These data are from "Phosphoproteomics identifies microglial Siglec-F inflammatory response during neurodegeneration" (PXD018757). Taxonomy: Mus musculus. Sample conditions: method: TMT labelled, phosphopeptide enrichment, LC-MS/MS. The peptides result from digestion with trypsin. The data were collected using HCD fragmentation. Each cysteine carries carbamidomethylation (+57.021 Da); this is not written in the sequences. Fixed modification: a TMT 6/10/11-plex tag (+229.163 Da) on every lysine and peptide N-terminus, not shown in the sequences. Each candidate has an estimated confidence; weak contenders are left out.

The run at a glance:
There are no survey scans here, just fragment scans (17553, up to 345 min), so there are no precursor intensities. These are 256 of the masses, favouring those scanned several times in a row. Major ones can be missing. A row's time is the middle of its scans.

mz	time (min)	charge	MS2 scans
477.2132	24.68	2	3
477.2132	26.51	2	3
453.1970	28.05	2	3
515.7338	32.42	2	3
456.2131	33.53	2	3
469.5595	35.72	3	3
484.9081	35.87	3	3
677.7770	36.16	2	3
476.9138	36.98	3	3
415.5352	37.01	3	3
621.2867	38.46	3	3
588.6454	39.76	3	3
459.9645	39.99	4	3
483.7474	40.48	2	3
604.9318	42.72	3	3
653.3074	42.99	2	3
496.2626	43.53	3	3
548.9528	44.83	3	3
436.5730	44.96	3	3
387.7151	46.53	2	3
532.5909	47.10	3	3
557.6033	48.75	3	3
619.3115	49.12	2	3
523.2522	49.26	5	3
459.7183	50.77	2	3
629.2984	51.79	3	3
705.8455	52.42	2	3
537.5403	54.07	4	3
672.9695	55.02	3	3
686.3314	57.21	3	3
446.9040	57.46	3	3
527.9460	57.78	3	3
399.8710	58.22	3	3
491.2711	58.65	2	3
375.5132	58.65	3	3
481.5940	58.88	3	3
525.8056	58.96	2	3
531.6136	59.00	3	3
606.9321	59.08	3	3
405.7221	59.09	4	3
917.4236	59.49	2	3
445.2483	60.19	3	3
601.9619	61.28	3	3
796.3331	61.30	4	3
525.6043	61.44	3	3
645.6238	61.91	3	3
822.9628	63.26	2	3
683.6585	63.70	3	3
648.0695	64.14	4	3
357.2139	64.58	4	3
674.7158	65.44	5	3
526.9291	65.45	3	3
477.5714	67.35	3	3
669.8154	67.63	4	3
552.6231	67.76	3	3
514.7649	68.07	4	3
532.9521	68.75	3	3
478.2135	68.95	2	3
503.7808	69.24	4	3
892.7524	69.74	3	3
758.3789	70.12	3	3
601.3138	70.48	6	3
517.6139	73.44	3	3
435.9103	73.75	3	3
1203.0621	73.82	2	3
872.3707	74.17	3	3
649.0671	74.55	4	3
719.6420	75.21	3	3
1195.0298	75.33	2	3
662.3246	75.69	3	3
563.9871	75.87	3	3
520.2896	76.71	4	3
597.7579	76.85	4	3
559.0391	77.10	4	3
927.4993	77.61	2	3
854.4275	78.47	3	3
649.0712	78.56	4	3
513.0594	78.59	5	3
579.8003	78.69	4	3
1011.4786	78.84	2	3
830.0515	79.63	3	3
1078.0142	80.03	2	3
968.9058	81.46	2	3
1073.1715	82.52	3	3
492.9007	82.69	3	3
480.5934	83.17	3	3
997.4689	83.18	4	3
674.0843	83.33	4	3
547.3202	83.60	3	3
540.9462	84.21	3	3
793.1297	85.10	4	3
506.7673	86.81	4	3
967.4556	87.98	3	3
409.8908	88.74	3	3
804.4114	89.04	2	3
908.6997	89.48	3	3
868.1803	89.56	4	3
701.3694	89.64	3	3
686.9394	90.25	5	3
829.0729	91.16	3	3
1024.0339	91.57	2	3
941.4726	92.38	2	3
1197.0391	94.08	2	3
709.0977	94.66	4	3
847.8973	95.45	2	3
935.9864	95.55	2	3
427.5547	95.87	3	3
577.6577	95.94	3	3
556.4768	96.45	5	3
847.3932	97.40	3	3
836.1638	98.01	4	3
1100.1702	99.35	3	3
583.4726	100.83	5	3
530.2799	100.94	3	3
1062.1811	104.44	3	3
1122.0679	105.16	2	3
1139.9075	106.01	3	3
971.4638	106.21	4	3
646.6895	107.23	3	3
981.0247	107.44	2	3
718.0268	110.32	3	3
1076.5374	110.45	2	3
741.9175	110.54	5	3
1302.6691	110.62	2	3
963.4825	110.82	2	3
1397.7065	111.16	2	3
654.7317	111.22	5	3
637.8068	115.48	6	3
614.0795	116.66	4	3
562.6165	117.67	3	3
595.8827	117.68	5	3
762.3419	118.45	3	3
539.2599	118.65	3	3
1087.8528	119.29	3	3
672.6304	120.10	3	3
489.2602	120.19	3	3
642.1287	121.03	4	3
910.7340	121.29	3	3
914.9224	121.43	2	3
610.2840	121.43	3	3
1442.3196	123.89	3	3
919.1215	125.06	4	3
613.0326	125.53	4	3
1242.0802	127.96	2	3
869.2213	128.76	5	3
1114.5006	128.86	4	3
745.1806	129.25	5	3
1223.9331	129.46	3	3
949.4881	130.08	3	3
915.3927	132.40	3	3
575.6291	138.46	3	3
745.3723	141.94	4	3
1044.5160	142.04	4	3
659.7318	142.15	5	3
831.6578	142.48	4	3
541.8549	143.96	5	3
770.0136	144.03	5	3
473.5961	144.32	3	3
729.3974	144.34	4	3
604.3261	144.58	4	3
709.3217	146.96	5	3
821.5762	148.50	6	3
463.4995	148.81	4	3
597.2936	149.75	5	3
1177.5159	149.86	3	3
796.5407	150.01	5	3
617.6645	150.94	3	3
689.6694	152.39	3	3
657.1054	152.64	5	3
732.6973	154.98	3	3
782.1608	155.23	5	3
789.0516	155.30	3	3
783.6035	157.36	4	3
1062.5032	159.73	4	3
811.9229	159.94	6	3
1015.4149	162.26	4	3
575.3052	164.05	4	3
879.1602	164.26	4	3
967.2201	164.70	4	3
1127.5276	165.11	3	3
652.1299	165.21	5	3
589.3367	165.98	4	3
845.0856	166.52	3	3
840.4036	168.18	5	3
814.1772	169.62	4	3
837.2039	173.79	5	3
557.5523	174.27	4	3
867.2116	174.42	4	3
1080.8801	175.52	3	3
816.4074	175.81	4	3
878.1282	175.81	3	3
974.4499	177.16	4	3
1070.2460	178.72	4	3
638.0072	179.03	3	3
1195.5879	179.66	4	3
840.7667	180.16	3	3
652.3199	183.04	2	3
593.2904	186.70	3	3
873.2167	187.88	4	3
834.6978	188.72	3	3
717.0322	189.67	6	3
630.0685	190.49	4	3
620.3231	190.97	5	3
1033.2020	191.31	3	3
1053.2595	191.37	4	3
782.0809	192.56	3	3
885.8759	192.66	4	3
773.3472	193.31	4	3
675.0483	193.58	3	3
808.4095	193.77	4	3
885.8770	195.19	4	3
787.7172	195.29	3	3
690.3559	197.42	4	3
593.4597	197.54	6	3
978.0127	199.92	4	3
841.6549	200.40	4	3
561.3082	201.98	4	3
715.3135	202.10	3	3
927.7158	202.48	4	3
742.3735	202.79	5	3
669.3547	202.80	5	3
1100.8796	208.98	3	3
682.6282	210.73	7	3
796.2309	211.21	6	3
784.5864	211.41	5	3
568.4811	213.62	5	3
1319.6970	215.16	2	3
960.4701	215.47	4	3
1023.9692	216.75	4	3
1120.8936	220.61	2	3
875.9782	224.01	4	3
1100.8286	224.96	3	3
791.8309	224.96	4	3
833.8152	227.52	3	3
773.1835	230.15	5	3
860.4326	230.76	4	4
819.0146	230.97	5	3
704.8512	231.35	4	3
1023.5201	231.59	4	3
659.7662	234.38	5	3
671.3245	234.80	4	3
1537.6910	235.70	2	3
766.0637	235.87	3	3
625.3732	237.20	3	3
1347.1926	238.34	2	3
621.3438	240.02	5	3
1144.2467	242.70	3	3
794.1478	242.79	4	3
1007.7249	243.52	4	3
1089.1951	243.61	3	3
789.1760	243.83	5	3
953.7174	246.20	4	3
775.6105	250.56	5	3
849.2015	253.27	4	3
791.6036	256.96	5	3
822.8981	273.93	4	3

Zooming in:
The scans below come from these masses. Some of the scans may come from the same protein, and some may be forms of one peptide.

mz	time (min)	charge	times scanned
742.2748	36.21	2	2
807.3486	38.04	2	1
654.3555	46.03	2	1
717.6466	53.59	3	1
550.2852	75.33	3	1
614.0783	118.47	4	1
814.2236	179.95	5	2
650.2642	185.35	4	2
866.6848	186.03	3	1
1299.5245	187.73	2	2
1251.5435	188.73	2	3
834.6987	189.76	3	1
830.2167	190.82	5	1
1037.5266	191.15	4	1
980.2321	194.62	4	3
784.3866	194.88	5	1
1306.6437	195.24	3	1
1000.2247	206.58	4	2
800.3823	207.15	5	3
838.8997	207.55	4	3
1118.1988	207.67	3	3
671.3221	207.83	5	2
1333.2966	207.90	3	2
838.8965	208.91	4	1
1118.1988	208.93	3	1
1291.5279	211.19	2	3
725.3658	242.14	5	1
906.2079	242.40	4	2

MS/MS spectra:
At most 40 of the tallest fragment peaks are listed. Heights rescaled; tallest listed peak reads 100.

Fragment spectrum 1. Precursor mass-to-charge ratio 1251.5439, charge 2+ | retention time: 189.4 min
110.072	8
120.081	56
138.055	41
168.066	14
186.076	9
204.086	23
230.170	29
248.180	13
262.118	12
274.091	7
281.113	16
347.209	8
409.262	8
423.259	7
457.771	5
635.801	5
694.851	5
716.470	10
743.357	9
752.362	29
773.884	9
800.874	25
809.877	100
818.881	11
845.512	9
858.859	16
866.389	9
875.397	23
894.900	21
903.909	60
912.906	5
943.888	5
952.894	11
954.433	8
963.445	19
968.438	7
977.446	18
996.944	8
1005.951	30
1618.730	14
Proposed peptide: KEES(ph)EESEDDMGFGLFD, probability 98%
Peak assignments: 809.877 is b10-H3PO4++ | 903.909 is b12-H3PO4++ | 120.081 is immonium F | 1005.951 is b14-H3PO4++ | 230.170 is whole tag | 752.362 is b9-H3PO4++ | 875.397 is b11-H3PO4++ | 977.446 is b13-H3PO4++ | 858.859 is b10++ | 281.113 is y2+ | 262.118 is int GFG | 952.894 is b12++ | 716.470 is b2+ | 845.512 is b3+ | 694.851 is b8-H3PO4++ | 943.888 is b12-H2O++

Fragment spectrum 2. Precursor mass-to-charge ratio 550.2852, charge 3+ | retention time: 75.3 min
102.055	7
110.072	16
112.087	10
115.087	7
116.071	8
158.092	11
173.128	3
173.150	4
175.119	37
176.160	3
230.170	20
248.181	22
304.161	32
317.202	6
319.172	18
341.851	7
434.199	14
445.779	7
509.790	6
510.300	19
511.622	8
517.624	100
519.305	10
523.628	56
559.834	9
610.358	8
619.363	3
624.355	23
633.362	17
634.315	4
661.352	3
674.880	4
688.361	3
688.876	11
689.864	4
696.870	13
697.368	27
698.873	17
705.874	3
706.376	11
Proposed peptide: SFS(ph)KEVEER, probability 90%; alternatively S(ph)FSKEVEER, probability 10%
Same sequence; the site is what is uncertain.
Peak assignments for the first candidate: 517.624 is precursor-H3PO4+++ | 175.119 is y1+ | 304.161 is y2+ | 624.355 is b7-H3PO4++ | 230.170 is whole tag | 510.300 is b5-H3PO4++ | 158.092 is y1-NH3+ | 688.876 is b8-H3PO4++ | 112.087 is immonium R-NH3 | 559.834 is b6-H3PO4++ | 445.779 is b4-H3PO4++ | 102.055 is immonium E | 509.790 is y6++ | 317.202 is b1+

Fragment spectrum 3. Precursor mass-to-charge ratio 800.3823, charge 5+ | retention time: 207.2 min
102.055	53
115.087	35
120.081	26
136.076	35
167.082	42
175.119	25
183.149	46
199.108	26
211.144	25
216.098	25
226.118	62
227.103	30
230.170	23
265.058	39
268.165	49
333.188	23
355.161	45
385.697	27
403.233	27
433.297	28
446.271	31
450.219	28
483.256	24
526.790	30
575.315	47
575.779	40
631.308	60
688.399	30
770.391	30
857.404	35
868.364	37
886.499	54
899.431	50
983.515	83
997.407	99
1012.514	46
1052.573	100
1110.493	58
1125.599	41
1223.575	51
Proposed peptide: EGS(ph)LGDELLPLGYAEPEPQEGASAGAPS(ph)PTLELASR, probability 90%
Peak assignments: 1052.573 is y10-H3PO4+ | 997.407 is b7+ | 226.118 is int PQ | 631.308 is int PLGYAE | 1110.493 is b8+ | 886.499 is y8+ | 102.055 is immonium E | 1223.575 is b9+ | 899.431 is b7-H3PO4+ | 268.165 is int PLG | 575.315 is y5+ | 1012.514 is b8-H3PO4+ | 183.149 is int LP-CO | 355.161 is int EPQ | 1125.599 is b9-H3PO4+ | 575.779 is y10++ | 265.058 is int PS(ph) | 868.364 is b6+ | 136.076 is immonium Y | 446.271 is y4+ | 688.399 is y6+ | 770.391 is b6-H3PO4+ | 526.790 is y10-H3PO4++ | 227.103 is int EP | 199.108 is int PT | 211.144 is int LP | 175.119 is y1+ | 216.098 is int GAS | 230.170 is whole tag | 333.188 is y3+

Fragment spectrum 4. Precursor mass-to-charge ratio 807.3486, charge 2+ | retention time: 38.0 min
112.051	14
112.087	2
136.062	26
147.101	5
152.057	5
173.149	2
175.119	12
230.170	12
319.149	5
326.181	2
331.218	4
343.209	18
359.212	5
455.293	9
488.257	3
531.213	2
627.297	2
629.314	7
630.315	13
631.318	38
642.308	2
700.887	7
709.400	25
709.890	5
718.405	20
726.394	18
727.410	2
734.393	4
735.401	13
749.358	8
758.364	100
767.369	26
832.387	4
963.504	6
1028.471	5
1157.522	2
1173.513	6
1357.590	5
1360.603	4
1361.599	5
Proposed peptide: EEGTGESAGGS(ph)PAR, probability 75%; alternatively EEGTGES(ph)AGGSPAR, probability 10%
Same sequence; the site is what is uncertain.
Peak assignments for the first candidate: 758.364 is precursor-H3PO4++ | 343.209 is y3+ | 175.119 is y1+ | 230.170 is whole tag | 1173.513 is b11-H3PO4+ | 359.212 is b1+ | 1028.471 is y12-H3PO4+ | 832.387 is b6+ | 331.218 is a1+ | 488.257 is b2+ | 1157.522 is y13-H3PO4+ | 326.181 is y3-NH3+ | 112.087 is immonium R-NH3

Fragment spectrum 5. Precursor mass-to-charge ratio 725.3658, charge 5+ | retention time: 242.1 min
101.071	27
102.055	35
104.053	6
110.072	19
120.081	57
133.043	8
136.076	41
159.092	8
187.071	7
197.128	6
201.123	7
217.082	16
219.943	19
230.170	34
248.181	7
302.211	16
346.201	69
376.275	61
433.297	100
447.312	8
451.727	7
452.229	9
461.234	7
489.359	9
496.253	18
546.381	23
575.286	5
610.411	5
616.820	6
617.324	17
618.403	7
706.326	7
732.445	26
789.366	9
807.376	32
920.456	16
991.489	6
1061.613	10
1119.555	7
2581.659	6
Proposed peptide: SEEMTLAQLFLQSEAAYCCVSELGELGK isolated at M+1, probability 85%; alternatively SEEMTLAQLFLQ(deam)SEAAYCCVSELGELGK, probability 5%
The 1 Da shift has two readings: isotope or deamidation.
Peak assignments for the first candidate: 433.297 is y2+ | 376.275 is y1+ | 120.081 is immonium F | 136.076 is immonium Y | 102.055 is immonium E | 230.170 is whole tag | 807.376 is b5+ | 101.071 is immonium Q | 732.445 is y5+ | 546.381 is y3+ | 217.082 is int SE | 920.456 is b6+ | 1061.613 is y8+ | 789.366 is b5-H2O+ | 133.043 is immonium C(cam) | 1119.555 is b8+ | 187.071 is int GE | 706.326 is b4+ | 991.489 is b7+ | 104.053 is immonium M | 575.286 is b3+

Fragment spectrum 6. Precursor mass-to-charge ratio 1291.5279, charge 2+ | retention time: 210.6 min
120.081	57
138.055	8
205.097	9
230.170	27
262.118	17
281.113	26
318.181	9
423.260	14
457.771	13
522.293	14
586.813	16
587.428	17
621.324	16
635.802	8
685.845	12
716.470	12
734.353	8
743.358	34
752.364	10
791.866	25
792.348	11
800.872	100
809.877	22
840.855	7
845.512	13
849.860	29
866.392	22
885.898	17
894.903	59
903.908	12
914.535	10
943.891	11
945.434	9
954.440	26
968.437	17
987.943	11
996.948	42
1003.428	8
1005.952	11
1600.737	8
Compared with scan 1, this peptide measures about 79.97 Da heavier. Recurring here: scan 1's b2+, b3+ and y2+.
Proposed peptide: KEES(ph)EES(ph)EDDMGFGLFD, probability 99%
Peak assignments: 120.081 is immonium F | 849.860 is b10-H3PO4++ | 230.170 is whole tag | 281.113 is y2+ | 587.428 is b1+ | 262.118 is int GFG | 845.512 is b3+ | 716.470 is b2+ | 943.891 is b12-H3PO4++ | 792.348 is b9-H3PO4++ | 914.535 is b4-H3PO4+ | 318.181 is int FGL

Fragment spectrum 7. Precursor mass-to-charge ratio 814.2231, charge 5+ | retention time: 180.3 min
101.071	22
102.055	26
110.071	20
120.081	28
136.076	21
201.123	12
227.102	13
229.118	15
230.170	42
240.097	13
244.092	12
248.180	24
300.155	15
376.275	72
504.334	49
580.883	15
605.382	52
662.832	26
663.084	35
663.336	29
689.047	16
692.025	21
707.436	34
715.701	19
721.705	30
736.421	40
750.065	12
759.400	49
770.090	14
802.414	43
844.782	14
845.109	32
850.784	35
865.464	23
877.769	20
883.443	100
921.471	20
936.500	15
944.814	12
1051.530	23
Proposed peptide: KKSEPSS(ph)PDHGSSAIEQDLAALDAEMTQK, probability 75%; alternatively KKSEPS(ph)SPDHGSSAIEQDLAALDAEMTQK, probability 15%
Same sequence; the site is what is uncertain.
Peak assignments for the first candidate: 883.443 is b18+++ | 376.275 is y1+ | 605.382 is y3+ | 759.400 is b15+++ | 504.334 is y2+ | 802.414 is b16+++ | 230.170 is whole tag | 736.421 is y4+ | 707.436 is b7-H3PO4++ | 845.109 is b17+++ | 721.705 is b14+++ | 102.055 is immonium E | 1051.530 is y7+ | 865.464 is y5+ | 101.071 is immonium Q | 110.071 is immonium H | 229.118 is int DL | 580.883 is b4++ | 936.500 is y6+ | 300.155 is int DLA | 227.102 is int EP | 201.123 is int DL-CO | 944.814 is b20+++ | 244.092 is int QD

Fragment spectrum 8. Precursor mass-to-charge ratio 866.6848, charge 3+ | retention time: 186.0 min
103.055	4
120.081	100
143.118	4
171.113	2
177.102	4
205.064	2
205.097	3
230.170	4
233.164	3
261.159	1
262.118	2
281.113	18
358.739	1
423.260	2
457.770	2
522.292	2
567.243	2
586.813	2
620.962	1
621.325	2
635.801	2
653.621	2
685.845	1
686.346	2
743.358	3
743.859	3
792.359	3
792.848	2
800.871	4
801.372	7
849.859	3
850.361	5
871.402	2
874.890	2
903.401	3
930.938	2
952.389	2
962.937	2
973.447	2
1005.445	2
Proposed peptide: KEES(ph)EES(ph)EDDM(ox)GFGLFD, probability 99%
Peak assignments: 120.081 is immonium F | 281.113 is y2+ | 850.361 is b10-H3PO4++ iso1 | 143.118 is int GL-CO | 230.170 is whole tag | 177.102 is int GF-CO | 233.164 is int LF-CO | 205.097 is int GF | 849.859 is b10-H3PO4++ | 792.359 is b9-H3PO4++ | 522.292 is b5-H3PO4++ | 262.118 is int GFG | 457.770 is b4-H3PO4++ | 423.260 is b3++ | 586.813 is b6-H3PO4++ | 635.801 is b6++ | 171.113 is int GL | 205.064 is int M(ox)G | 358.739 is b2++ | 261.159 is int LF

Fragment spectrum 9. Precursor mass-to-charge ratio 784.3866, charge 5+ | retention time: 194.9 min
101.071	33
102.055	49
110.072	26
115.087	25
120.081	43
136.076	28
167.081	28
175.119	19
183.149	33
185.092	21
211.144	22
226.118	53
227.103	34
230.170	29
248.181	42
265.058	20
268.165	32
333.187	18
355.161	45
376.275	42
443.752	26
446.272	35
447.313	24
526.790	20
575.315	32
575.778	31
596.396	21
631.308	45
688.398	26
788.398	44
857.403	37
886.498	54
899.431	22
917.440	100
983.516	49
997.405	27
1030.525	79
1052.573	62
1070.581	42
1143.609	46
Compared with scan 3, this peptide measures about 79.98 Da lighter. Recurring here: that scan's y1+, y3+, y4+, y5+, y6+, y8+ and y10++. Shifted by that mass: scan 3's b6+ to 788.398, b7+ to 917.440, b8+ to 1030.525, b9+ to 1143.609.
Proposed peptide: EGSLGDELLPLGYAEPEPQEGASAGAPS(ph)PTLELASR, probability 85%; alternatively anything else, probability 15%
Peak assignments: 917.440 is b7+ | 1030.525 is b8+ | 1052.573 is y10-H3PO4+ | 886.498 is y8+ | 226.118 is int PQ | 102.055 is immonium E | 1143.609 is b9+ | 355.161 is int EPQ | 631.308 is int PLGYAE | 788.398 is b6+ | 446.272 is y4+ | 227.103 is int EP | 101.071 is immonium Q | 183.149 is int LP-CO | 268.165 is int PLG | 575.315 is y5+ | 575.778 is y10++ | 230.170 is whole tag | 136.076 is immonium Y | 688.398 is y6+ | 443.752 is y8++ | 211.144 is int LP | 899.431 is b7-H2O+ | 526.790 is y10-H3PO4++ | 265.058 is int PS(ph) | 175.119 is y1+ | 333.187 is y3+

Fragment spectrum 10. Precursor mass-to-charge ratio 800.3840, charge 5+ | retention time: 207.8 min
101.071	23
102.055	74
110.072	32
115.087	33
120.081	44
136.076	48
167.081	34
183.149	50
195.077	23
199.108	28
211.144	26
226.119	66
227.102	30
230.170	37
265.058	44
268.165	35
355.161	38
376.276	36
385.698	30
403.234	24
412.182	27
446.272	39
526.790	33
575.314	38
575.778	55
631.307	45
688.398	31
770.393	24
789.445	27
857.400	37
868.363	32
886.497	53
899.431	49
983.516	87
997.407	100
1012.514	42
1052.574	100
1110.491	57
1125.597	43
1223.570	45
The same precursor as scan 3. Recurring here: that scan's b7+, b8+, b9+, y4+, y5+, y6+, y8+ and y10++.
Proposed peptide: EGS(ph)LGDELLPLGYAEPEPQEGASAGAPS(ph)PTLELASR, probability 90%
Peak assignments: 997.407 is b7+ | 1052.574 is y10-H3PO4+ | 102.055 is immonium E | 226.119 is int PQ | 1110.491 is b8+ | 575.778 is y10++ | 886.497 is y8+ | 183.149 is int LP-CO | 899.431 is b7-H3PO4+ | 136.076 is immonium Y | 631.307 is int PLGYAE | 1223.570 is b9+ | 265.058 is int PS(ph) | 1125.597 is b9-H3PO4+ | 1012.514 is b8-H3PO4+ | 446.272 is y4+ | 355.161 is int EPQ | 575.314 is y5+ | 230.170 is whole tag | 268.165 is int PLG | 526.790 is y10-H3PO4++ | 868.363 is b6+ | 688.398 is y6+ | 227.102 is int EP | 199.108 is int PT | 412.182 is int PQEG | 789.445 is y7+ | 211.144 is int LP | 770.393 is b6-H3PO4+ | 101.071 is immonium Q

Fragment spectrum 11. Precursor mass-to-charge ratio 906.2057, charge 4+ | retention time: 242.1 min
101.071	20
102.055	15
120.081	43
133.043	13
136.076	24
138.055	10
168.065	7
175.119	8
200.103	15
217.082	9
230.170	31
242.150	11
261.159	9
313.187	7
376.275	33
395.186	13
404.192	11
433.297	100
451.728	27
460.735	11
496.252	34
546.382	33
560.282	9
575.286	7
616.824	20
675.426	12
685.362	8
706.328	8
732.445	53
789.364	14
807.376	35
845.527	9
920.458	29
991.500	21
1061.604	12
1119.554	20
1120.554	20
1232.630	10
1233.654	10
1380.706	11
Proposed peptide: SEEMTLAQLFLQSEAAYCCVSELGELGK, probability 99%
Peak assignments: 433.297 is y2+ | 732.445 is y5+ | 120.081 is immonium F | 807.376 is b5+ | 546.382 is y3+ | 376.275 is y1+ | 230.170 is whole tag | 920.458 is b6+ | 136.076 is immonium Y | 991.500 is b7+ | 1120.554 is b8+ iso1 | 1119.554 is b8+ | 101.071 is immonium Q | 102.055 is immonium E | 200.103 is int AQ | 789.364 is b5-H2O+ | 133.043 is immonium C(cam) | 675.426 is y4+ | 1061.604 is y8+ | 242.150 is int QL | 1232.630 is b9+ | 845.527 is y6+ | 217.082 is int SE | 261.159 is int LF | 706.328 is b4+ | 313.187 is int LAQ | 575.286 is b3+

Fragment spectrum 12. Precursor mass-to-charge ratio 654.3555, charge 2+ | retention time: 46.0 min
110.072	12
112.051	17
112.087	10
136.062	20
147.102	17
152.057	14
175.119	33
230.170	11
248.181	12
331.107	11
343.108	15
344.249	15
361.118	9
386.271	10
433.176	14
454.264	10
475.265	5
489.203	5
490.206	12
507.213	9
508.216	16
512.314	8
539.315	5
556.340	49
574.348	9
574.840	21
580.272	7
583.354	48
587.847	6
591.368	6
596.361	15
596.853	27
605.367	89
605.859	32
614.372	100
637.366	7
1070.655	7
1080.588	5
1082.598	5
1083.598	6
Proposed peptide: RTS(ph)PPVSVR, probability 50%; alternatively RTSPPVS(ph)VR, probability 25%; alternatively RT(ph)SPPVSVR, probability 10%
Same sequence; the site is what is uncertain.
Peak assignments for the first candidate: 605.367 is precursor-H3PO4++ | 556.340 is b3-H3PO4+ | 175.119 is y1+ | 230.170 is whole tag | 386.271 is b1+ | 112.087 is immonium R-NH3 | 637.366 is y6-NH3+

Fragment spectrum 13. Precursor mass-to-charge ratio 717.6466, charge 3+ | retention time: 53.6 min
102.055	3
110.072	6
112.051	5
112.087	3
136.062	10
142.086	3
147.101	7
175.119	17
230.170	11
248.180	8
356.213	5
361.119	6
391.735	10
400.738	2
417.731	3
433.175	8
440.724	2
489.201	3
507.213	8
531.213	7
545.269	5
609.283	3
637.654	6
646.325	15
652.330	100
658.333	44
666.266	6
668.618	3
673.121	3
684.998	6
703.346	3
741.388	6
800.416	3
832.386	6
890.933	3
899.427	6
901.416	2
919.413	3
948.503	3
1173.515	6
Proposed peptide: EEGTGESAGGS(ph)PARS(ph)LTR, probability 50%; alternatively EEGTGESAGGS(ph)PARSLT(ph)R, probability 35%; alternatively anything else, probability 15%
Same sequence; the site is what is uncertain.
Peak assignments for the first candidate: 175.119 is y1+ | 646.325 is b4+ | 230.170 is whole tag | 391.735 is y7-H3PO4++ | 832.386 is b6+ | 684.998 is precursor-H3PO4+++ | 1173.515 is b11-H3PO4+ | 545.269 is b3+ | 919.413 is b7+ | 112.087 is immonium R-NH3 | 703.346 is b5+ | 102.055 is immonium E | 440.724 is y7++ | 901.416 is b7-H2O+

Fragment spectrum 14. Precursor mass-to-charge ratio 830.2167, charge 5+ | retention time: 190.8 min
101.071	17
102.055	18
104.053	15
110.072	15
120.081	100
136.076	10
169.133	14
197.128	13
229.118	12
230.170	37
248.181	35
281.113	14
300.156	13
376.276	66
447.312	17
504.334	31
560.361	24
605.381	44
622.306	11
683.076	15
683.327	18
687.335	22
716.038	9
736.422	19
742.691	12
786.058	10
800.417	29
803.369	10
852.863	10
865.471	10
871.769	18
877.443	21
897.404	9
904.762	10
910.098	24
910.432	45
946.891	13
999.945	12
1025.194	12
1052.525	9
Proposed peptide: KKS(ph)EPSS(ph)PDHGSSAIEQDLAALDAEMTQK, probability 20%; alternatively KKSEPS(ph)S(ph)PDHGSSAIEQDLAALDAEMTQK, probability 15%; alternatively KKSEPSS(ph)PDHGS(ph)SAIEQDLAALDAEMTQK, probability 15%; alternatively KKSEPSS(ph)PDHGSS(ph)AIEQDLAALDAEMTQK, probability 15%; alternatively anything else, probability 35%
Same sequence; the site is what is uncertain.
Peak assignments for the first candidate: 376.276 is y1+ | 910.432 is b18+++ iso1 | 605.381 is y3+ | 230.170 is whole tag | 504.334 is y2+ | 910.098 is b18+++ | 736.422 is y4+ | 102.055 is immonium E | 101.071 is immonium Q | 110.072 is immonium H | 104.053 is immonium M | 300.156 is int DLA | 786.058 is b15+++ | 865.471 is y5+

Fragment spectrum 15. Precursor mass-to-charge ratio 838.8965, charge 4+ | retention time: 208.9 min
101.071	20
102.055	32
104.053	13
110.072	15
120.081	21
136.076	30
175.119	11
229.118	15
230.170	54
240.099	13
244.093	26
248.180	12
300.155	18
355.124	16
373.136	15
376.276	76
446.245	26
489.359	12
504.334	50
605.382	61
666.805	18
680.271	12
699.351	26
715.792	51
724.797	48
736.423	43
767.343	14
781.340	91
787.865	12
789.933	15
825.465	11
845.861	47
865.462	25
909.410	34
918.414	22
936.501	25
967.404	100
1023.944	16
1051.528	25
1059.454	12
Proposed peptide: SEPSS(ph)PDHGSSAIEQDLAALDAEMTQK, probability 65%; alternatively SEPS(ph)SPDHGSSAIEQDLAALDAEMTQK, probability 30%
Same sequence; the site is what is uncertain.
Peak assignments for the first candidate: 967.404 is b16++ | 781.340 is b13++ | 376.276 is y1+ | 605.382 is y3+ | 230.170 is whole tag | 715.792 is b12-H2O++ | 504.334 is y2+ | 724.797 is b12++ | 845.861 is b14++ | 736.423 is y4+ | 102.055 is immonium E | 244.093 is int QD | 446.245 is b2+ | 699.351 is b5-H3PO4+ | 1051.528 is y7+ | 936.501 is y6+ | 865.462 is y5+ | 918.414 is b16-H3PO4++ | 101.071 is immonium Q | 300.155 is int DLA | 355.124 is int EQD-H2O | 1023.944 is b17++ | 110.072 is immonium H | 373.136 is int EQD | 229.118 is int DL | 104.053 is immonium M | 680.271 is b11-H2O++

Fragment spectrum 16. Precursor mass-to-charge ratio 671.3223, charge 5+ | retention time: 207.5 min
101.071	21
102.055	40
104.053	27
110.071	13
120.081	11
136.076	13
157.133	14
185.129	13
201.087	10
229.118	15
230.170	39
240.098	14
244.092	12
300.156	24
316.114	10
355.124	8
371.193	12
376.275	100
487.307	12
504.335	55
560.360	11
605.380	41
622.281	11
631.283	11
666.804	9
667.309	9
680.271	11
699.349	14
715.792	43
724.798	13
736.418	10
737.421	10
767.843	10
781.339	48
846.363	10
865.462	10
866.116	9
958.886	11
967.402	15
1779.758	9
Proposed peptide: SEPSS(ph)PDHGSSAIEQDLAALDAEMTQK, probability 60%; alternatively SEPS(ph)SPDHGSSAIEQDLAALDAEMTQK, probability 20%; alternatively S(ph)EPSSPDHGSSAIEQDLAALDAEMTQK, probability 5%; alternatively anything else, probability 15%
Same sequence; the site is what is uncertain.
Peak assignments for the first candidate: 376.275 is y1+ | 504.335 is y2+ | 781.339 is b13++ | 715.792 is b12-H2O++ | 605.380 is y3+ | 102.055 is immonium E | 230.170 is whole tag | 104.053 is immonium M | 300.156 is int DLA | 101.071 is immonium Q | 967.402 is b16++ | 229.118 is int DL | 157.133 is int AI-CO | 699.349 is b5-H3PO4+ | 110.071 is immonium H | 724.798 is b12++ | 185.129 is int AI | 371.193 is int IEQ | 487.307 is y2-NH3+ | 244.092 is int QD | 680.271 is b11-H2O++ | 958.886 is b16-NH3++ | 865.462 is y5+ | 736.418 is y4+ | 316.114 is int DAE | 201.087 is int AE

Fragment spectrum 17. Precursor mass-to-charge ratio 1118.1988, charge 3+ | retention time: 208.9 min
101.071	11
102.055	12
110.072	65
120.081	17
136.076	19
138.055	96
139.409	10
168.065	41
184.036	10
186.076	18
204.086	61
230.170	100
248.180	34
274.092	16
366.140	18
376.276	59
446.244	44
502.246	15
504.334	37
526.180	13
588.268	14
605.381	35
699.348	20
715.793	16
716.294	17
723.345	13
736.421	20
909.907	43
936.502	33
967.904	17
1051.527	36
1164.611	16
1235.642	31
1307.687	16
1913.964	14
Proposed peptide: SEPSS(ph)PDHGSSAIEQDLAALDAEMTQK, probability 70%; alternatively SEPS(ph)SPDHGSSAIEQDLAALDAEMTQK, probability 15%; alternatively anything else, probability 15%
Same sequence; the site is what is uncertain.
Peak assignments for the first candidate: 230.170 is whole tag | 110.072 is immonium H | 376.276 is y1+ | 446.244 is b2+ | 504.334 is y2+ | 1051.527 is y7+ | 605.381 is y3+ | 936.502 is y6+ | 1235.642 is y9+ | 736.421 is y4+ | 699.348 is b5-H3PO4+ | 716.294 is b12-H2O++ iso1 | 1164.611 is y8+ | 715.793 is b12-H2O++ | 102.055 is immonium E | 101.071 is immonium Q

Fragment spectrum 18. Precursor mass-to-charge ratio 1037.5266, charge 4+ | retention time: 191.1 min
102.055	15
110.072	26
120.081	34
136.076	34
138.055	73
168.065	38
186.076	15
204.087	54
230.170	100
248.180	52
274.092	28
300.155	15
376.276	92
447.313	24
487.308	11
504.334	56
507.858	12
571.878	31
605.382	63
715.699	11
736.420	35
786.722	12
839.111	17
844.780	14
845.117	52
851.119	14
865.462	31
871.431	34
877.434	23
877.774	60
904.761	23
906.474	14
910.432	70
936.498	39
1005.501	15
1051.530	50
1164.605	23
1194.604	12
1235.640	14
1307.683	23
Proposed peptide: KKS(ph)EPSS(ph)PDHGSSAIEQDLAALDAEMTQK, probability 45%; alternatively KKS(ph)EPS(ph)SPDHGSSAIEQDLAALDAEMTQK, probability 10%; alternatively KKS(ph)EPSSPDHGS(ph)SAIEQDLAALDAEMTQK, probability 10%; alternatively KKS(ph)EPSSPDHGSS(ph)AIEQDLAALDAEMTQK, probability 10%; alternatively anything else, probability 25%
Same sequence; the site is what is uncertain.
Peak assignments for the first candidate: 230.170 is whole tag | 376.276 is y1+ | 605.382 is y3+ | 504.334 is y2+ | 1051.530 is y7+ | 936.498 is y6+ | 736.420 is y4+ | 571.878 is b4-H3PO4++ | 865.462 is y5+ | 110.072 is immonium H | 1164.605 is y8+ | 300.155 is int DLA | 102.055 is immonium E | 1235.640 is y9+ | 487.308 is y2-NH3+

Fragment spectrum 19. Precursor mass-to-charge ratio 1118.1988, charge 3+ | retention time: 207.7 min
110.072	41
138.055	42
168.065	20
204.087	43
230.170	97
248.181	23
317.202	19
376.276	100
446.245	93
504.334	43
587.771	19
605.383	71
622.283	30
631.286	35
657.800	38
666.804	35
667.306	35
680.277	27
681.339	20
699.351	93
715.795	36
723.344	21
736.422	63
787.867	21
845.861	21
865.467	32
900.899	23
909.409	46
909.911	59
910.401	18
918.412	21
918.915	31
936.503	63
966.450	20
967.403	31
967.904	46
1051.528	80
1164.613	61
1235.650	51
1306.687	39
Proposed peptide: SEPSS(ph)PDHGSSAIEQDLAALDAEMTQK, probability 75%; alternatively SEPS(ph)SPDHGSSAIEQDLAALDAEMTQK, probability 20%
Same sequence; the site is what is uncertain.
Peak assignments for the first candidate: 376.276 is y1+ | 230.170 is whole tag | 446.245 is b2+ | 699.351 is b5-H3PO4+ | 1051.528 is y7+ | 605.383 is y3+ | 736.422 is y4+ | 936.503 is y6+ | 1164.613 is y8+ | 1235.650 is y9+ | 967.904 is b16++ iso1 | 504.334 is y2+ | 110.072 is immonium H | 1306.687 is y10+ | 715.795 is b12-H2O++ | 865.467 is y5+ | 967.403 is b16++ | 918.915 is b16-H3PO4++ iso1 | 680.277 is b11-H2O++ | 918.412 is b16-H3PO4++ | 845.861 is b14++ | 317.202 is b1+

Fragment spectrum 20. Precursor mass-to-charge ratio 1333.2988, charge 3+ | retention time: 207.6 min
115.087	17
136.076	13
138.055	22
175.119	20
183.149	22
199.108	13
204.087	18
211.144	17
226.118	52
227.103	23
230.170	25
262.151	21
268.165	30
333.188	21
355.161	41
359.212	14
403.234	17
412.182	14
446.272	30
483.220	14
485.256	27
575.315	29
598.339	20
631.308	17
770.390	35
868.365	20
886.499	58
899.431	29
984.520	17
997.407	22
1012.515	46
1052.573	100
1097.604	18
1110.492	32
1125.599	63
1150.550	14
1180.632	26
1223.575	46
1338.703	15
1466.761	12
Same neutral mass as scan 3, at another charge and at about the same time. Shared peaks include scan 3's b7+, b8+, b9+, y1+, y3+, y4+, y5+ and y8+.
Proposed peptide: EGS(ph)LGDELLPLGYAEPEPQEGASAGAPS(ph)PTLELASR, probability 90%
Peak assignments: 1052.573 is y10-H3PO4+ | 1125.599 is b9-H3PO4+ | 886.499 is y8+ | 226.118 is int PQ | 1012.515 is b8-H3PO4+ | 1223.575 is b9+ | 355.161 is int EPQ | 770.390 is b6-H3PO4+ | 1110.492 is b8+ | 268.165 is int PLG | 446.272 is y4+ | 899.431 is b7-H3PO4+ | 575.315 is y5+ | 485.256 is b3-H3PO4+ | 1180.632 is y12-H3PO4+ | 230.170 is whole tag | 227.103 is int EP | 183.149 is int LP-CO | 997.407 is b7+ | 333.188 is y3+ | 262.151 is y2+ | 868.365 is b6+ | 175.119 is y1+ | 598.339 is b4-H3PO4+ | 211.144 is int LP | 631.308 is int PLGYAE | 1338.703 is y14-H3PO4+ | 1150.550 is y10+ | 483.220 is int PQEGA | 412.182 is int PQEG | 359.212 is b1+ | 199.108 is int PT | 136.076 is immonium Y | 1466.761 is y16-H3PO4+

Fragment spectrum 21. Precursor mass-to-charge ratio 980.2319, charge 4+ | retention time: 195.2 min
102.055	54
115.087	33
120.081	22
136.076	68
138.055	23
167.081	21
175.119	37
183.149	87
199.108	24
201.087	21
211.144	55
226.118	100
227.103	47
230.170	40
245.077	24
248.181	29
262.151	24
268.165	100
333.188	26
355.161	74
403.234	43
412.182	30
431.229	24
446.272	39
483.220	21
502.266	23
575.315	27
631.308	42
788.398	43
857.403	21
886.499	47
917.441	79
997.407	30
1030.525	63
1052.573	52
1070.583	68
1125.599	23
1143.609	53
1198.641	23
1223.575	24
Same neutral mass as scan 9, in a different charge state and at about the same time. A modification may sit on another residue here, which would move the fragments between the two sites. The peaks in common include scan 9's b7+, b8+, b9+, y1+, y3+, y4+, y5+ and y8+.
Proposed peptide: EGSLGDELLPLGY(ph)AEPEPQEGASAGAPSPTLELASR, probability 60%; alternatively EGSLGDELLPLGYAEPEPQEGAS(ph)AGAPSPTLELASR, probability 30%; alternatively anything else, probability 10%
Same sequence; the site is what is uncertain.
Peak assignments for the first candidate: 226.118 is int GAP | 268.165 is int PLG | 917.441 is b7+ | 355.161 is int EPQ | 1070.583 is y10+ | 136.076 is immonium Y | 1030.525 is b8+ | 102.055 is immonium E | 1143.609 is b9+ | 1052.573 is y10-H2O+ | 886.499 is y8+ | 788.398 is b6+ | 230.170 is whole tag | 446.272 is y4+ | 175.119 is y1+ | 412.182 is int PQEG | 575.315 is y5+ | 333.188 is y3+ | 262.151 is y2+ | 1198.641 is y12+ | 1125.599 is b9-H2O+ | 483.220 is int PQEGA

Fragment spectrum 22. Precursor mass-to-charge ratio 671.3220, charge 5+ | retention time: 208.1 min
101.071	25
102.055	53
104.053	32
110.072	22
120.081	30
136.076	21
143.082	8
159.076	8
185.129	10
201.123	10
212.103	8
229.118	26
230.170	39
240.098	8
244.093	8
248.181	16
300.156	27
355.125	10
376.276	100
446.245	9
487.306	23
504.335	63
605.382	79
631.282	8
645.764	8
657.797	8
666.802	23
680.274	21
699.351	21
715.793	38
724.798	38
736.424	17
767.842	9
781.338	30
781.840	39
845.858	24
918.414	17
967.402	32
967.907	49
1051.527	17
Proposed peptide: SEPSS(ph)PDHGSSAIEQDLAALDAEMTQK, probability 60%; alternatively SEPS(ph)SPDHGSSAIEQDLAALDAEMTQK, probability 30%
Same sequence; the site is what is uncertain.
Peak assignments for the first candidate: 376.276 is y1+ | 605.382 is y3+ | 504.335 is y2+ | 102.055 is immonium E | 967.907 is b16++ iso1 | 781.840 is b13++ iso1 | 230.170 is whole tag | 715.793 is b12-H2O++ | 724.798 is b12++ | 967.402 is b16++ | 104.053 is immonium M | 781.338 is b13++ | 300.156 is int DLA | 229.118 is int DL | 101.071 is immonium Q | 845.858 is b14++ | 487.306 is y2-NH3+ | 110.072 is immonium H | 680.274 is b11-H2O++ | 699.351 is b5-H3PO4+ | 736.424 is y4+ | 1051.527 is y7+ | 918.414 is b16-H3PO4++ | 185.129 is int AI | 201.123 is int DL-CO | 446.245 is b2+ | 159.076 is int SA | 645.764 is b10++ | 143.082 is int AA | 244.093 is int QD

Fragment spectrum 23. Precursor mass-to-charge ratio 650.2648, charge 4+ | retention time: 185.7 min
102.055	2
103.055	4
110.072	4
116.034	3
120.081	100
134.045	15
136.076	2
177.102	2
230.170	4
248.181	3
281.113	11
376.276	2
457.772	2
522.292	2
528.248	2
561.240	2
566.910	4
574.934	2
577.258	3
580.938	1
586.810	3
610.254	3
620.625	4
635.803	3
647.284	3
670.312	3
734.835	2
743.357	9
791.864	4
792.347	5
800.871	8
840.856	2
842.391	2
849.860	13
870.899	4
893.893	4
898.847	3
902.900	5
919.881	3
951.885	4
Proposed peptide: KEES(ph)EES(ph)EDDM(ox)GFGLFD, probability 99%
Peak assignments: 120.081 is immonium F | 134.045 is y1+ | 849.860 is b10-H3PO4++ | 281.113 is y2+ | 792.347 is b9-H3PO4++ | 230.170 is whole tag | 951.885 is b12-H3PO4++ | 116.034 is y1-H2O+ | 586.810 is b6-H3PO4++ | 635.803 is b6++ | 898.847 is b10++ | 670.312 is b7-H3PO4++ | 522.292 is b5-H3PO4++ | 102.055 is immonium E | 457.772 is b4-H3PO4++ | 734.835 is b8-H3PO4++

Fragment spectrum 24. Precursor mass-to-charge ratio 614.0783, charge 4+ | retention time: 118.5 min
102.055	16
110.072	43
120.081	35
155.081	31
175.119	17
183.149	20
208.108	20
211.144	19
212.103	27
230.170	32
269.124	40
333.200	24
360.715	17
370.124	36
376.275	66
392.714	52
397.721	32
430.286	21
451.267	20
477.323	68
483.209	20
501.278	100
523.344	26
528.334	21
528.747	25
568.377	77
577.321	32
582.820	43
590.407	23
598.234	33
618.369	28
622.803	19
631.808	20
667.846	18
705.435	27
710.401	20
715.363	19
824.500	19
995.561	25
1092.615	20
Proposed peptide: RLS(ph)PPGGSGSGVPGGGPLLPTAGR, probability 75%; alternatively RLSPPGGS(ph)GSGVPGGGPLLPTAGR, probability 10%; alternatively RLSPPGGSGS(ph)GVPGGGPLLPTAGR, probability 5%
Same sequence; the site is what is uncertain.
Peak assignments for the first candidate: 501.278 is y5+ | 568.377 is b3-H3PO4+ | 582.820 is b11-H3PO4++ | 269.124 is int PGGG | 230.170 is whole tag | 212.103 is int PGG | 995.561 is y11+ | 1092.615 is y12+ | 631.808 is b11++ | 824.500 is y8+ | 622.803 is b11-H2O++ | 175.119 is y1+

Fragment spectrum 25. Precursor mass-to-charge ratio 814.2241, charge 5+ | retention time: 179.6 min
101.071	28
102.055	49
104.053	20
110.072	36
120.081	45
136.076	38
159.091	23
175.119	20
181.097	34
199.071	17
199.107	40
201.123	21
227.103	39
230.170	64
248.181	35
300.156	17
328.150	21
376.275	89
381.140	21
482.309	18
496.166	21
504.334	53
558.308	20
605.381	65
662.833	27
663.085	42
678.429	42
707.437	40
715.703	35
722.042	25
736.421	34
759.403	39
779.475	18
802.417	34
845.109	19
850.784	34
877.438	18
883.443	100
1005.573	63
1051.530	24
Proposed peptide: KKSEPSS(ph)PDHGSSAIEQDLAALDAEMTQK, probability 65%; alternatively KKSEPS(ph)SPDHGSSAIEQDLAALDAEMTQK, probability 10%; alternatively KKS(ph)EPSSPDHGSSAIEQDLAALDAEMTQK, probability 5%; alternatively anything else, probability 20%
Same sequence; the site is what is uncertain.
Peak assignments for the first candidate: 883.443 is b18+++ | 376.275 is y1+ | 605.381 is y3+ | 230.170 is whole tag | 504.334 is y2+ | 102.055 is immonium E | 707.437 is b7-H3PO4++ | 759.403 is b15+++ | 110.072 is immonium H | 802.417 is b16+++ | 736.421 is y4+ | 101.071 is immonium Q | 1051.530 is y7+ | 104.053 is immonium M | 845.109 is b17+++ | 300.156 is int DLA

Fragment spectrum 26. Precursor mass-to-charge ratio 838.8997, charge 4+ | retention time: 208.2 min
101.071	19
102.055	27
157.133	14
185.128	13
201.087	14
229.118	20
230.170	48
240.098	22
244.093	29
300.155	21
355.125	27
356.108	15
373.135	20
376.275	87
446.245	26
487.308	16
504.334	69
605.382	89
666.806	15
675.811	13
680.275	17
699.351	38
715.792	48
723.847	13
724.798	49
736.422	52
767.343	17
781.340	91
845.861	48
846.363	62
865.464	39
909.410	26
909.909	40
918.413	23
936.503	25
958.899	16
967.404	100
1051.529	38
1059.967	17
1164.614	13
Proposed peptide: SEPSS(ph)PDHGSSAIEQDLAALDAEMTQK, probability 60%; alternatively SEPS(ph)SPDHGSSAIEQDLAALDAEMTQK, probability 35%
Same sequence; the site is what is uncertain.
Peak assignments for the first candidate: 967.404 is b16++ | 781.340 is b13++ | 605.382 is y3+ | 376.275 is y1+ | 504.334 is y2+ | 846.363 is b14++ iso1 | 736.422 is y4+ | 724.798 is b12++ | 845.861 is b14++ | 715.792 is b12-H2O++ | 230.170 is whole tag | 865.464 is y5+ | 699.351 is b5-H3PO4+ | 1051.529 is y7+ | 244.093 is int QD | 355.125 is int EQD-H2O | 102.055 is immonium E | 446.245 is b2+ | 936.503 is y6+ | 918.413 is b16-H3PO4++ | 300.155 is int DLA | 373.135 is int EQD | 229.118 is int DL | 101.071 is immonium Q | 680.275 is b11-H2O++ | 958.899 is b16-NH3++ | 487.308 is y2-NH3+ | 157.133 is int AI-CO | 201.087 is int AE | 185.128 is int AI | 675.811 is b12-H3PO4++ | 1164.614 is y8+

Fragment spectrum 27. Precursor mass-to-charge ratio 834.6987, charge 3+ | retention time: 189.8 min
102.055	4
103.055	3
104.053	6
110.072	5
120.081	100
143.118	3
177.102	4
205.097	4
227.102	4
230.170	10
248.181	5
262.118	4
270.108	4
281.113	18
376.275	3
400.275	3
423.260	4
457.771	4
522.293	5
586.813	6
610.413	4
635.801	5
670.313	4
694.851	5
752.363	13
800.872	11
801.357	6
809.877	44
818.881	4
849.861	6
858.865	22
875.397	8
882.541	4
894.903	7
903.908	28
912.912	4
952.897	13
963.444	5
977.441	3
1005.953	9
The same neutral mass as scan 1, in a different charge state and at about the same time. The peaks in common include that scan's b10++, b12++ and y2+.
Proposed peptide: KEES(ph)EESEDDMGFGLFD, probability 99%
Peak assignments: 120.081 is immonium F | 809.877 is b10-H3PO4++ | 903.908 is b12-H3PO4++ | 858.865 is b10++ | 281.113 is y2+ | 952.897 is b12++ | 752.363 is b9-H3PO4++ | 230.170 is whole tag | 1005.953 is b14-H3PO4++ | 875.397 is b11-H3PO4++ | 801.357 is b9++ | 586.813 is b6-H3PO4++ | 104.053 is immonium M | 849.861 is b10-H2O++ | 522.293 is b5-H3PO4++ | 694.851 is b8-H3PO4++ | 635.801 is b6++ | 102.055 is immonium E | 670.313 is b7-H2O++ | 205.097 is int GF | 423.260 is b3++ | 457.771 is b4-H3PO4++ | 177.102 is int GF-CO | 262.118 is int GFG | 977.441 is b13-H3PO4++

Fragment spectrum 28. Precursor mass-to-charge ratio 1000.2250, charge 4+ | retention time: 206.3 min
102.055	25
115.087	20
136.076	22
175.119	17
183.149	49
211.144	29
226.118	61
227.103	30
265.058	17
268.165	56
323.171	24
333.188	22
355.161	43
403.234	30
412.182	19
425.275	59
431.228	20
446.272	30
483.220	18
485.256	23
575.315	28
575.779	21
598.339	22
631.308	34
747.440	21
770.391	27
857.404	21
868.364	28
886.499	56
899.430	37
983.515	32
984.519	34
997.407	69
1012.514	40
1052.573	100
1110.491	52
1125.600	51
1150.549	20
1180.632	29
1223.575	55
Same neutral mass as scan 20, at another charge. Shared peaks include scan 20's b8+, b9+, y1+, y3+, y4+, y5+, y8+ and y10+.
Proposed peptide: EGS(ph)LGDELLPLGYAEPEPQEGASAGAPS(ph)PTLELASR, probability 90%
Peak assignments: 1052.573 is y10-H3PO4+ | 997.407 is b7+ | 226.118 is int PQ | 886.499 is y8+ | 268.165 is int PLG | 1223.575 is b9+ | 1110.491 is b8+ | 1125.600 is b9-H3PO4+ | 183.149 is int LP-CO | 355.161 is int EPQ | 1012.514 is b8-H3PO4+ | 899.430 is b7-H3PO4+ | 631.308 is int PLGYAE | 227.103 is int EP | 446.272 is y4+ | 1180.632 is y12-H3PO4+ | 211.144 is int LP | 868.364 is b6+ | 575.315 is y5+ | 770.391 is b6-H3PO4+ | 102.055 is immonium E | 485.256 is b3-H3PO4+ | 136.076 is immonium Y | 333.188 is y3+ | 598.339 is b4-H3PO4+ | 575.779 is y10++ | 1150.549 is y10+ | 431.228 is int PLGY | 412.182 is int PQEG | 483.220 is int PQEGA | 175.119 is y1+ | 265.058 is int PS(ph)

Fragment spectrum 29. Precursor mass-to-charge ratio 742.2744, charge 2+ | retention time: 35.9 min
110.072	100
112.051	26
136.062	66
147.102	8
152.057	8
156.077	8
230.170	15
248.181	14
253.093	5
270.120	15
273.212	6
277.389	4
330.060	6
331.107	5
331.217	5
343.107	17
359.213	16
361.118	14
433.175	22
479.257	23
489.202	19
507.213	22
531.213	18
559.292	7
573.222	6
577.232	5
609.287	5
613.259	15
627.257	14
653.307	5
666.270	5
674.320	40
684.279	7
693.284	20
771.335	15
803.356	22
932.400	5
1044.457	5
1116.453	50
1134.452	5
Proposed peptide: EAEDEES(ph)DHN, probability 99%
Peak assignments: 110.072 is immonium H | 1116.453 is b8-H3PO4+ | 674.320 is b4+ | 803.356 is b5+ | 693.284 is precursor-H3PO4++ | 359.213 is b1+ | 230.170 is whole tag | 270.120 is y2+ | 627.257 is b9-H3PO4++ | 559.292 is b3+ | 253.093 is y2-NH3+ | 331.217 is a1+ | 932.400 is b6+

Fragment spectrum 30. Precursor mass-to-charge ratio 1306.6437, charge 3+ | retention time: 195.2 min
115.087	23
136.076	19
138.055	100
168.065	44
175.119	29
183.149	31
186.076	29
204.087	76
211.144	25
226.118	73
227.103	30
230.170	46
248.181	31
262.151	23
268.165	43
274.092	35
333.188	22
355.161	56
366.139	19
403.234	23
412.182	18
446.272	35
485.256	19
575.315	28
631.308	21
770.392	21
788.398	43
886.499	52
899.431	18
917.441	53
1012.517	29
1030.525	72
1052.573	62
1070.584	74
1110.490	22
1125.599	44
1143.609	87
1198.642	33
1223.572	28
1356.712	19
Proposed peptide: EGSLGDELLPLGYAEPEPQEGAS(ph)AGAPSPTLELASR, probability 40%; alternatively EGSLGDELLPLGY(ph)AEPEPQEGASAGAPSPTLELASR, probability 35%; alternatively EGS(ph)LGDELLPLGYAEPEPQEGASAGAPSPTLELASR, probability 5%; alternatively EGSLGDELLPLGYAEPEPQEGASAGAPS(ph)PTLELASR, probability 5%
Same sequence; the site is what is uncertain.
Peak assignments for the first candidate: 1143.609 is b9+ | 1070.584 is y10+ | 226.118 is int PQ | 1030.525 is b8+ | 1052.573 is y10-H2O+ | 355.161 is int EPQ | 917.441 is b7+ | 886.499 is y8+ | 230.170 is whole tag | 1125.599 is b9-H2O+ | 788.398 is b6+ | 268.165 is int PLG | 446.272 is y4+ | 1198.642 is y12+ | 183.149 is int LP-CO | 227.103 is int EP | 175.119 is y1+ | 1012.517 is b8-H2O+ | 575.315 is y5+ | 211.144 is int LP | 262.151 is y2+ | 333.188 is y3+ | 631.308 is int PLGYAE | 770.392 is b6-H2O+ | 136.076 is immonium Y | 485.256 is b3-H2O+ | 899.431 is b7-H2O+ | 412.182 is int PQEG

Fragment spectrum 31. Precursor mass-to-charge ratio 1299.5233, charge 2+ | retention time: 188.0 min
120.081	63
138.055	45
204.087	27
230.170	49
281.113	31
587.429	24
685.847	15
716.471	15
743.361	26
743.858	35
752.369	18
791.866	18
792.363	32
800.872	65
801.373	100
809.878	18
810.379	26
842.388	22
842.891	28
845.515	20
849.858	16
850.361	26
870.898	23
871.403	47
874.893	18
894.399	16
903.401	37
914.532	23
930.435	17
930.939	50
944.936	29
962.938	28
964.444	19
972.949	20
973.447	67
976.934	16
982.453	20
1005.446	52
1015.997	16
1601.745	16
Relative to scan 6, this peptide measures about 15.99 Da heavier. The peaks in common include scan 6's b1+, b2+, b3+ and y2+.
Proposed peptide: KEES(ph)EES(ph)EDDM(ox)GFGLFD, probability 90%
Peak assignments: 120.081 is immonium F | 230.170 is whole tag | 792.363 is b9-H3PO4++ | 281.113 is y2+ | 850.361 is b10-H3PO4++ iso1 | 587.429 is b1+ | 914.532 is b4-H3PO4+ | 845.515 is b3+ | 849.858 is b10-H3PO4++ | 716.471 is b2+

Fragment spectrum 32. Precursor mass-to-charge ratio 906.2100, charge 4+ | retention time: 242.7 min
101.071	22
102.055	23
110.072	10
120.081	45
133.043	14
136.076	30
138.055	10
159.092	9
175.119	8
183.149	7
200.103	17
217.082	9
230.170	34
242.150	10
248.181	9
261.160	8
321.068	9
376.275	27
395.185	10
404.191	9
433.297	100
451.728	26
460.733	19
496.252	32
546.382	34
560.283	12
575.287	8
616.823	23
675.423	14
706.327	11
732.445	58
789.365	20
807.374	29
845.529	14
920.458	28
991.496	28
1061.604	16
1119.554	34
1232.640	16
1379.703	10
The same precursor as scan 11. Shared peaks include scan 11's b9+, y1+, y2+, y3+, y4+, y5+, y6+ and y8+.
Proposed peptide: SEEMTLAQLFLQSEAAYCCVSELGELGK, probability 99%
Peak assignments: 433.297 is y2+ | 732.445 is y5+ | 120.081 is immonium F | 1119.554 is b8+ | 230.170 is whole tag | 546.382 is y3+ | 136.076 is immonium Y | 807.374 is b5+ | 920.458 is b6+ | 991.496 is b7+ | 376.275 is y1+ | 102.055 is immonium E | 101.071 is immonium Q | 789.365 is b5-H2O+ | 200.103 is int AQ | 1232.640 is b9+ | 1061.604 is y8+ | 675.423 is y4+ | 845.529 is y6+ | 133.043 is immonium C(cam) | 706.327 is b4+ | 1379.703 is b10+ | 242.150 is int QL | 217.082 is int SE | 321.068 is int CC | 261.160 is int LF | 575.287 is b3+

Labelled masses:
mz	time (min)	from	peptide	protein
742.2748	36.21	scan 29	EAEDEES(ph)DHN	Eif4g1
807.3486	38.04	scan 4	EEGTGESAGGS(ph)PAR (site uncertain)	Snph
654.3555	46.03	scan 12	RTS(ph)PPVSVR (site uncertain)	Snph
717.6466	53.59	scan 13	EEGTGESAGGS(ph)PARS(ph)LTR (site uncertain)	Snph
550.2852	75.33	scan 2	SFS(ph)KEVEER (site uncertain)	Eif4g1
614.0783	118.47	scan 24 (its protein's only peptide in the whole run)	RLS(ph)PPGGSGSGVPGGGPLLPTAGR (site uncertain)	Nlgn2 (rests on one peptide)
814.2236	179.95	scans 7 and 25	KKSEPSS(ph)PDHGSSAIEQDLAALDAEMTQK (site uncertain)	Plcb1
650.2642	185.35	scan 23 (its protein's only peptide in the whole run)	KEES(ph)EES(ph)EDDM(ox)GFGLFD	Rplp1 (rests on one peptide)
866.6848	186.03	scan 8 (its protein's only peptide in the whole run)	KEES(ph)EES(ph)EDDM(ox)GFGLFD	Rplp1 (rests on one peptide)
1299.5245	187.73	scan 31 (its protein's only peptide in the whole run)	KEES(ph)EES(ph)EDDM(ox)GFGLFD	Rplp1 (rests on one peptide)
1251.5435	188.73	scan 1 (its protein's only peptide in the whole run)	KEES(ph)EESEDDMGFGLFD	Rplp1 (rests on one peptide)
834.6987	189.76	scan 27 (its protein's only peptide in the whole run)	KEES(ph)EESEDDMGFGLFD	Rplp1 (rests on one peptide)
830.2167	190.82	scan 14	KKS(ph)EPSS(ph)PDHGSSAIEQDLAALDAEMTQK (only a guess)	Plcb1, if the peptide is right
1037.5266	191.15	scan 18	KKS(ph)EPSS(ph)PDHGSSAIEQDLAALDAEMTQK (only a guess)	Plcb1, if the peptide is right
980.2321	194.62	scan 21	EGSLGDELLPLGY(ph)AEPEPQEGASAGAPSPTLELASR (site uncertain)	Kctd12
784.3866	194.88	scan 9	EGSLGDELLPLGYAEPEPQEGASAGAPS(ph)PTLELASR	Kctd12
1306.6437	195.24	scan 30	EGSLGDELLPLGYAEPEPQEGAS(ph)AGAPSPTLELASR (site uncertain)	Kctd12
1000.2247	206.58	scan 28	EGS(ph)LGDELLPLGYAEPEPQEGASAGAPS(ph)PTLELASR	Kctd12
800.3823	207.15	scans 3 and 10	EGS(ph)LGDELLPLGYAEPEPQEGASAGAPS(ph)PTLELASR	Kctd12
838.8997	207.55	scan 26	SEPSS(ph)PDHGSSAIEQDLAALDAEMTQK (site uncertain)	Plcb1
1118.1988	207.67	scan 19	SEPSS(ph)PDHGSSAIEQDLAALDAEMTQK (site uncertain)	Plcb1
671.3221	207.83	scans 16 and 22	SEPSS(ph)PDHGSSAIEQDLAALDAEMTQK (site uncertain)	Plcb1
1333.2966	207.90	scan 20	EGS(ph)LGDELLPLGYAEPEPQEGASAGAPS(ph)PTLELASR	Kctd12
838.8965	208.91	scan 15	SEPSS(ph)PDHGSSAIEQDLAALDAEMTQK (site uncertain)	Plcb1
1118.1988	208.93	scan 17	SEPSS(ph)PDHGSSAIEQDLAALDAEMTQK (site uncertain)	Plcb1
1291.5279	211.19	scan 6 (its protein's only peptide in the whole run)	KEES(ph)EES(ph)EDDMGFGLFD	Rplp1 (rests on one peptide)
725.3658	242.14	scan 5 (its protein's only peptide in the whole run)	SEEMTLAQLFLQSEAAYCCVSELGELGK isolated at M+1	Atp6v0a1 (rests on one peptide)
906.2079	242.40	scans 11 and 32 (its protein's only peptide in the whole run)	SEEMTLAQLFLQSEAAYCCVSELGELGK	Atp6v0a1 (rests on one peptide)

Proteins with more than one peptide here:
- Scans 2 and 29: 2 peptides of Eukaryotic translation initiation factor 4 gamma 1 (Eif4g1, Q6NZJ6). These scans cover residues 1187-1195 and 1591-1600 of its 1600 residues.
- Scans 4, 12 and 13: 3 peptides of Syntaphilin (Snph, Q80U23). These scans cover residues 18-26 and 194-211 of its 495 residues.
- Scans 7, 15, 16, 17, 19, 22, 25 and 26: 2 peptides of 1-phosphatidylinositol 4,5-bisphosphate phosphodiesterase beta-1 (Plcb1, Q9Z1B3). These scans cover residues 976-1004 of its 1216 residues. Scans 14 and 18 may belong here too.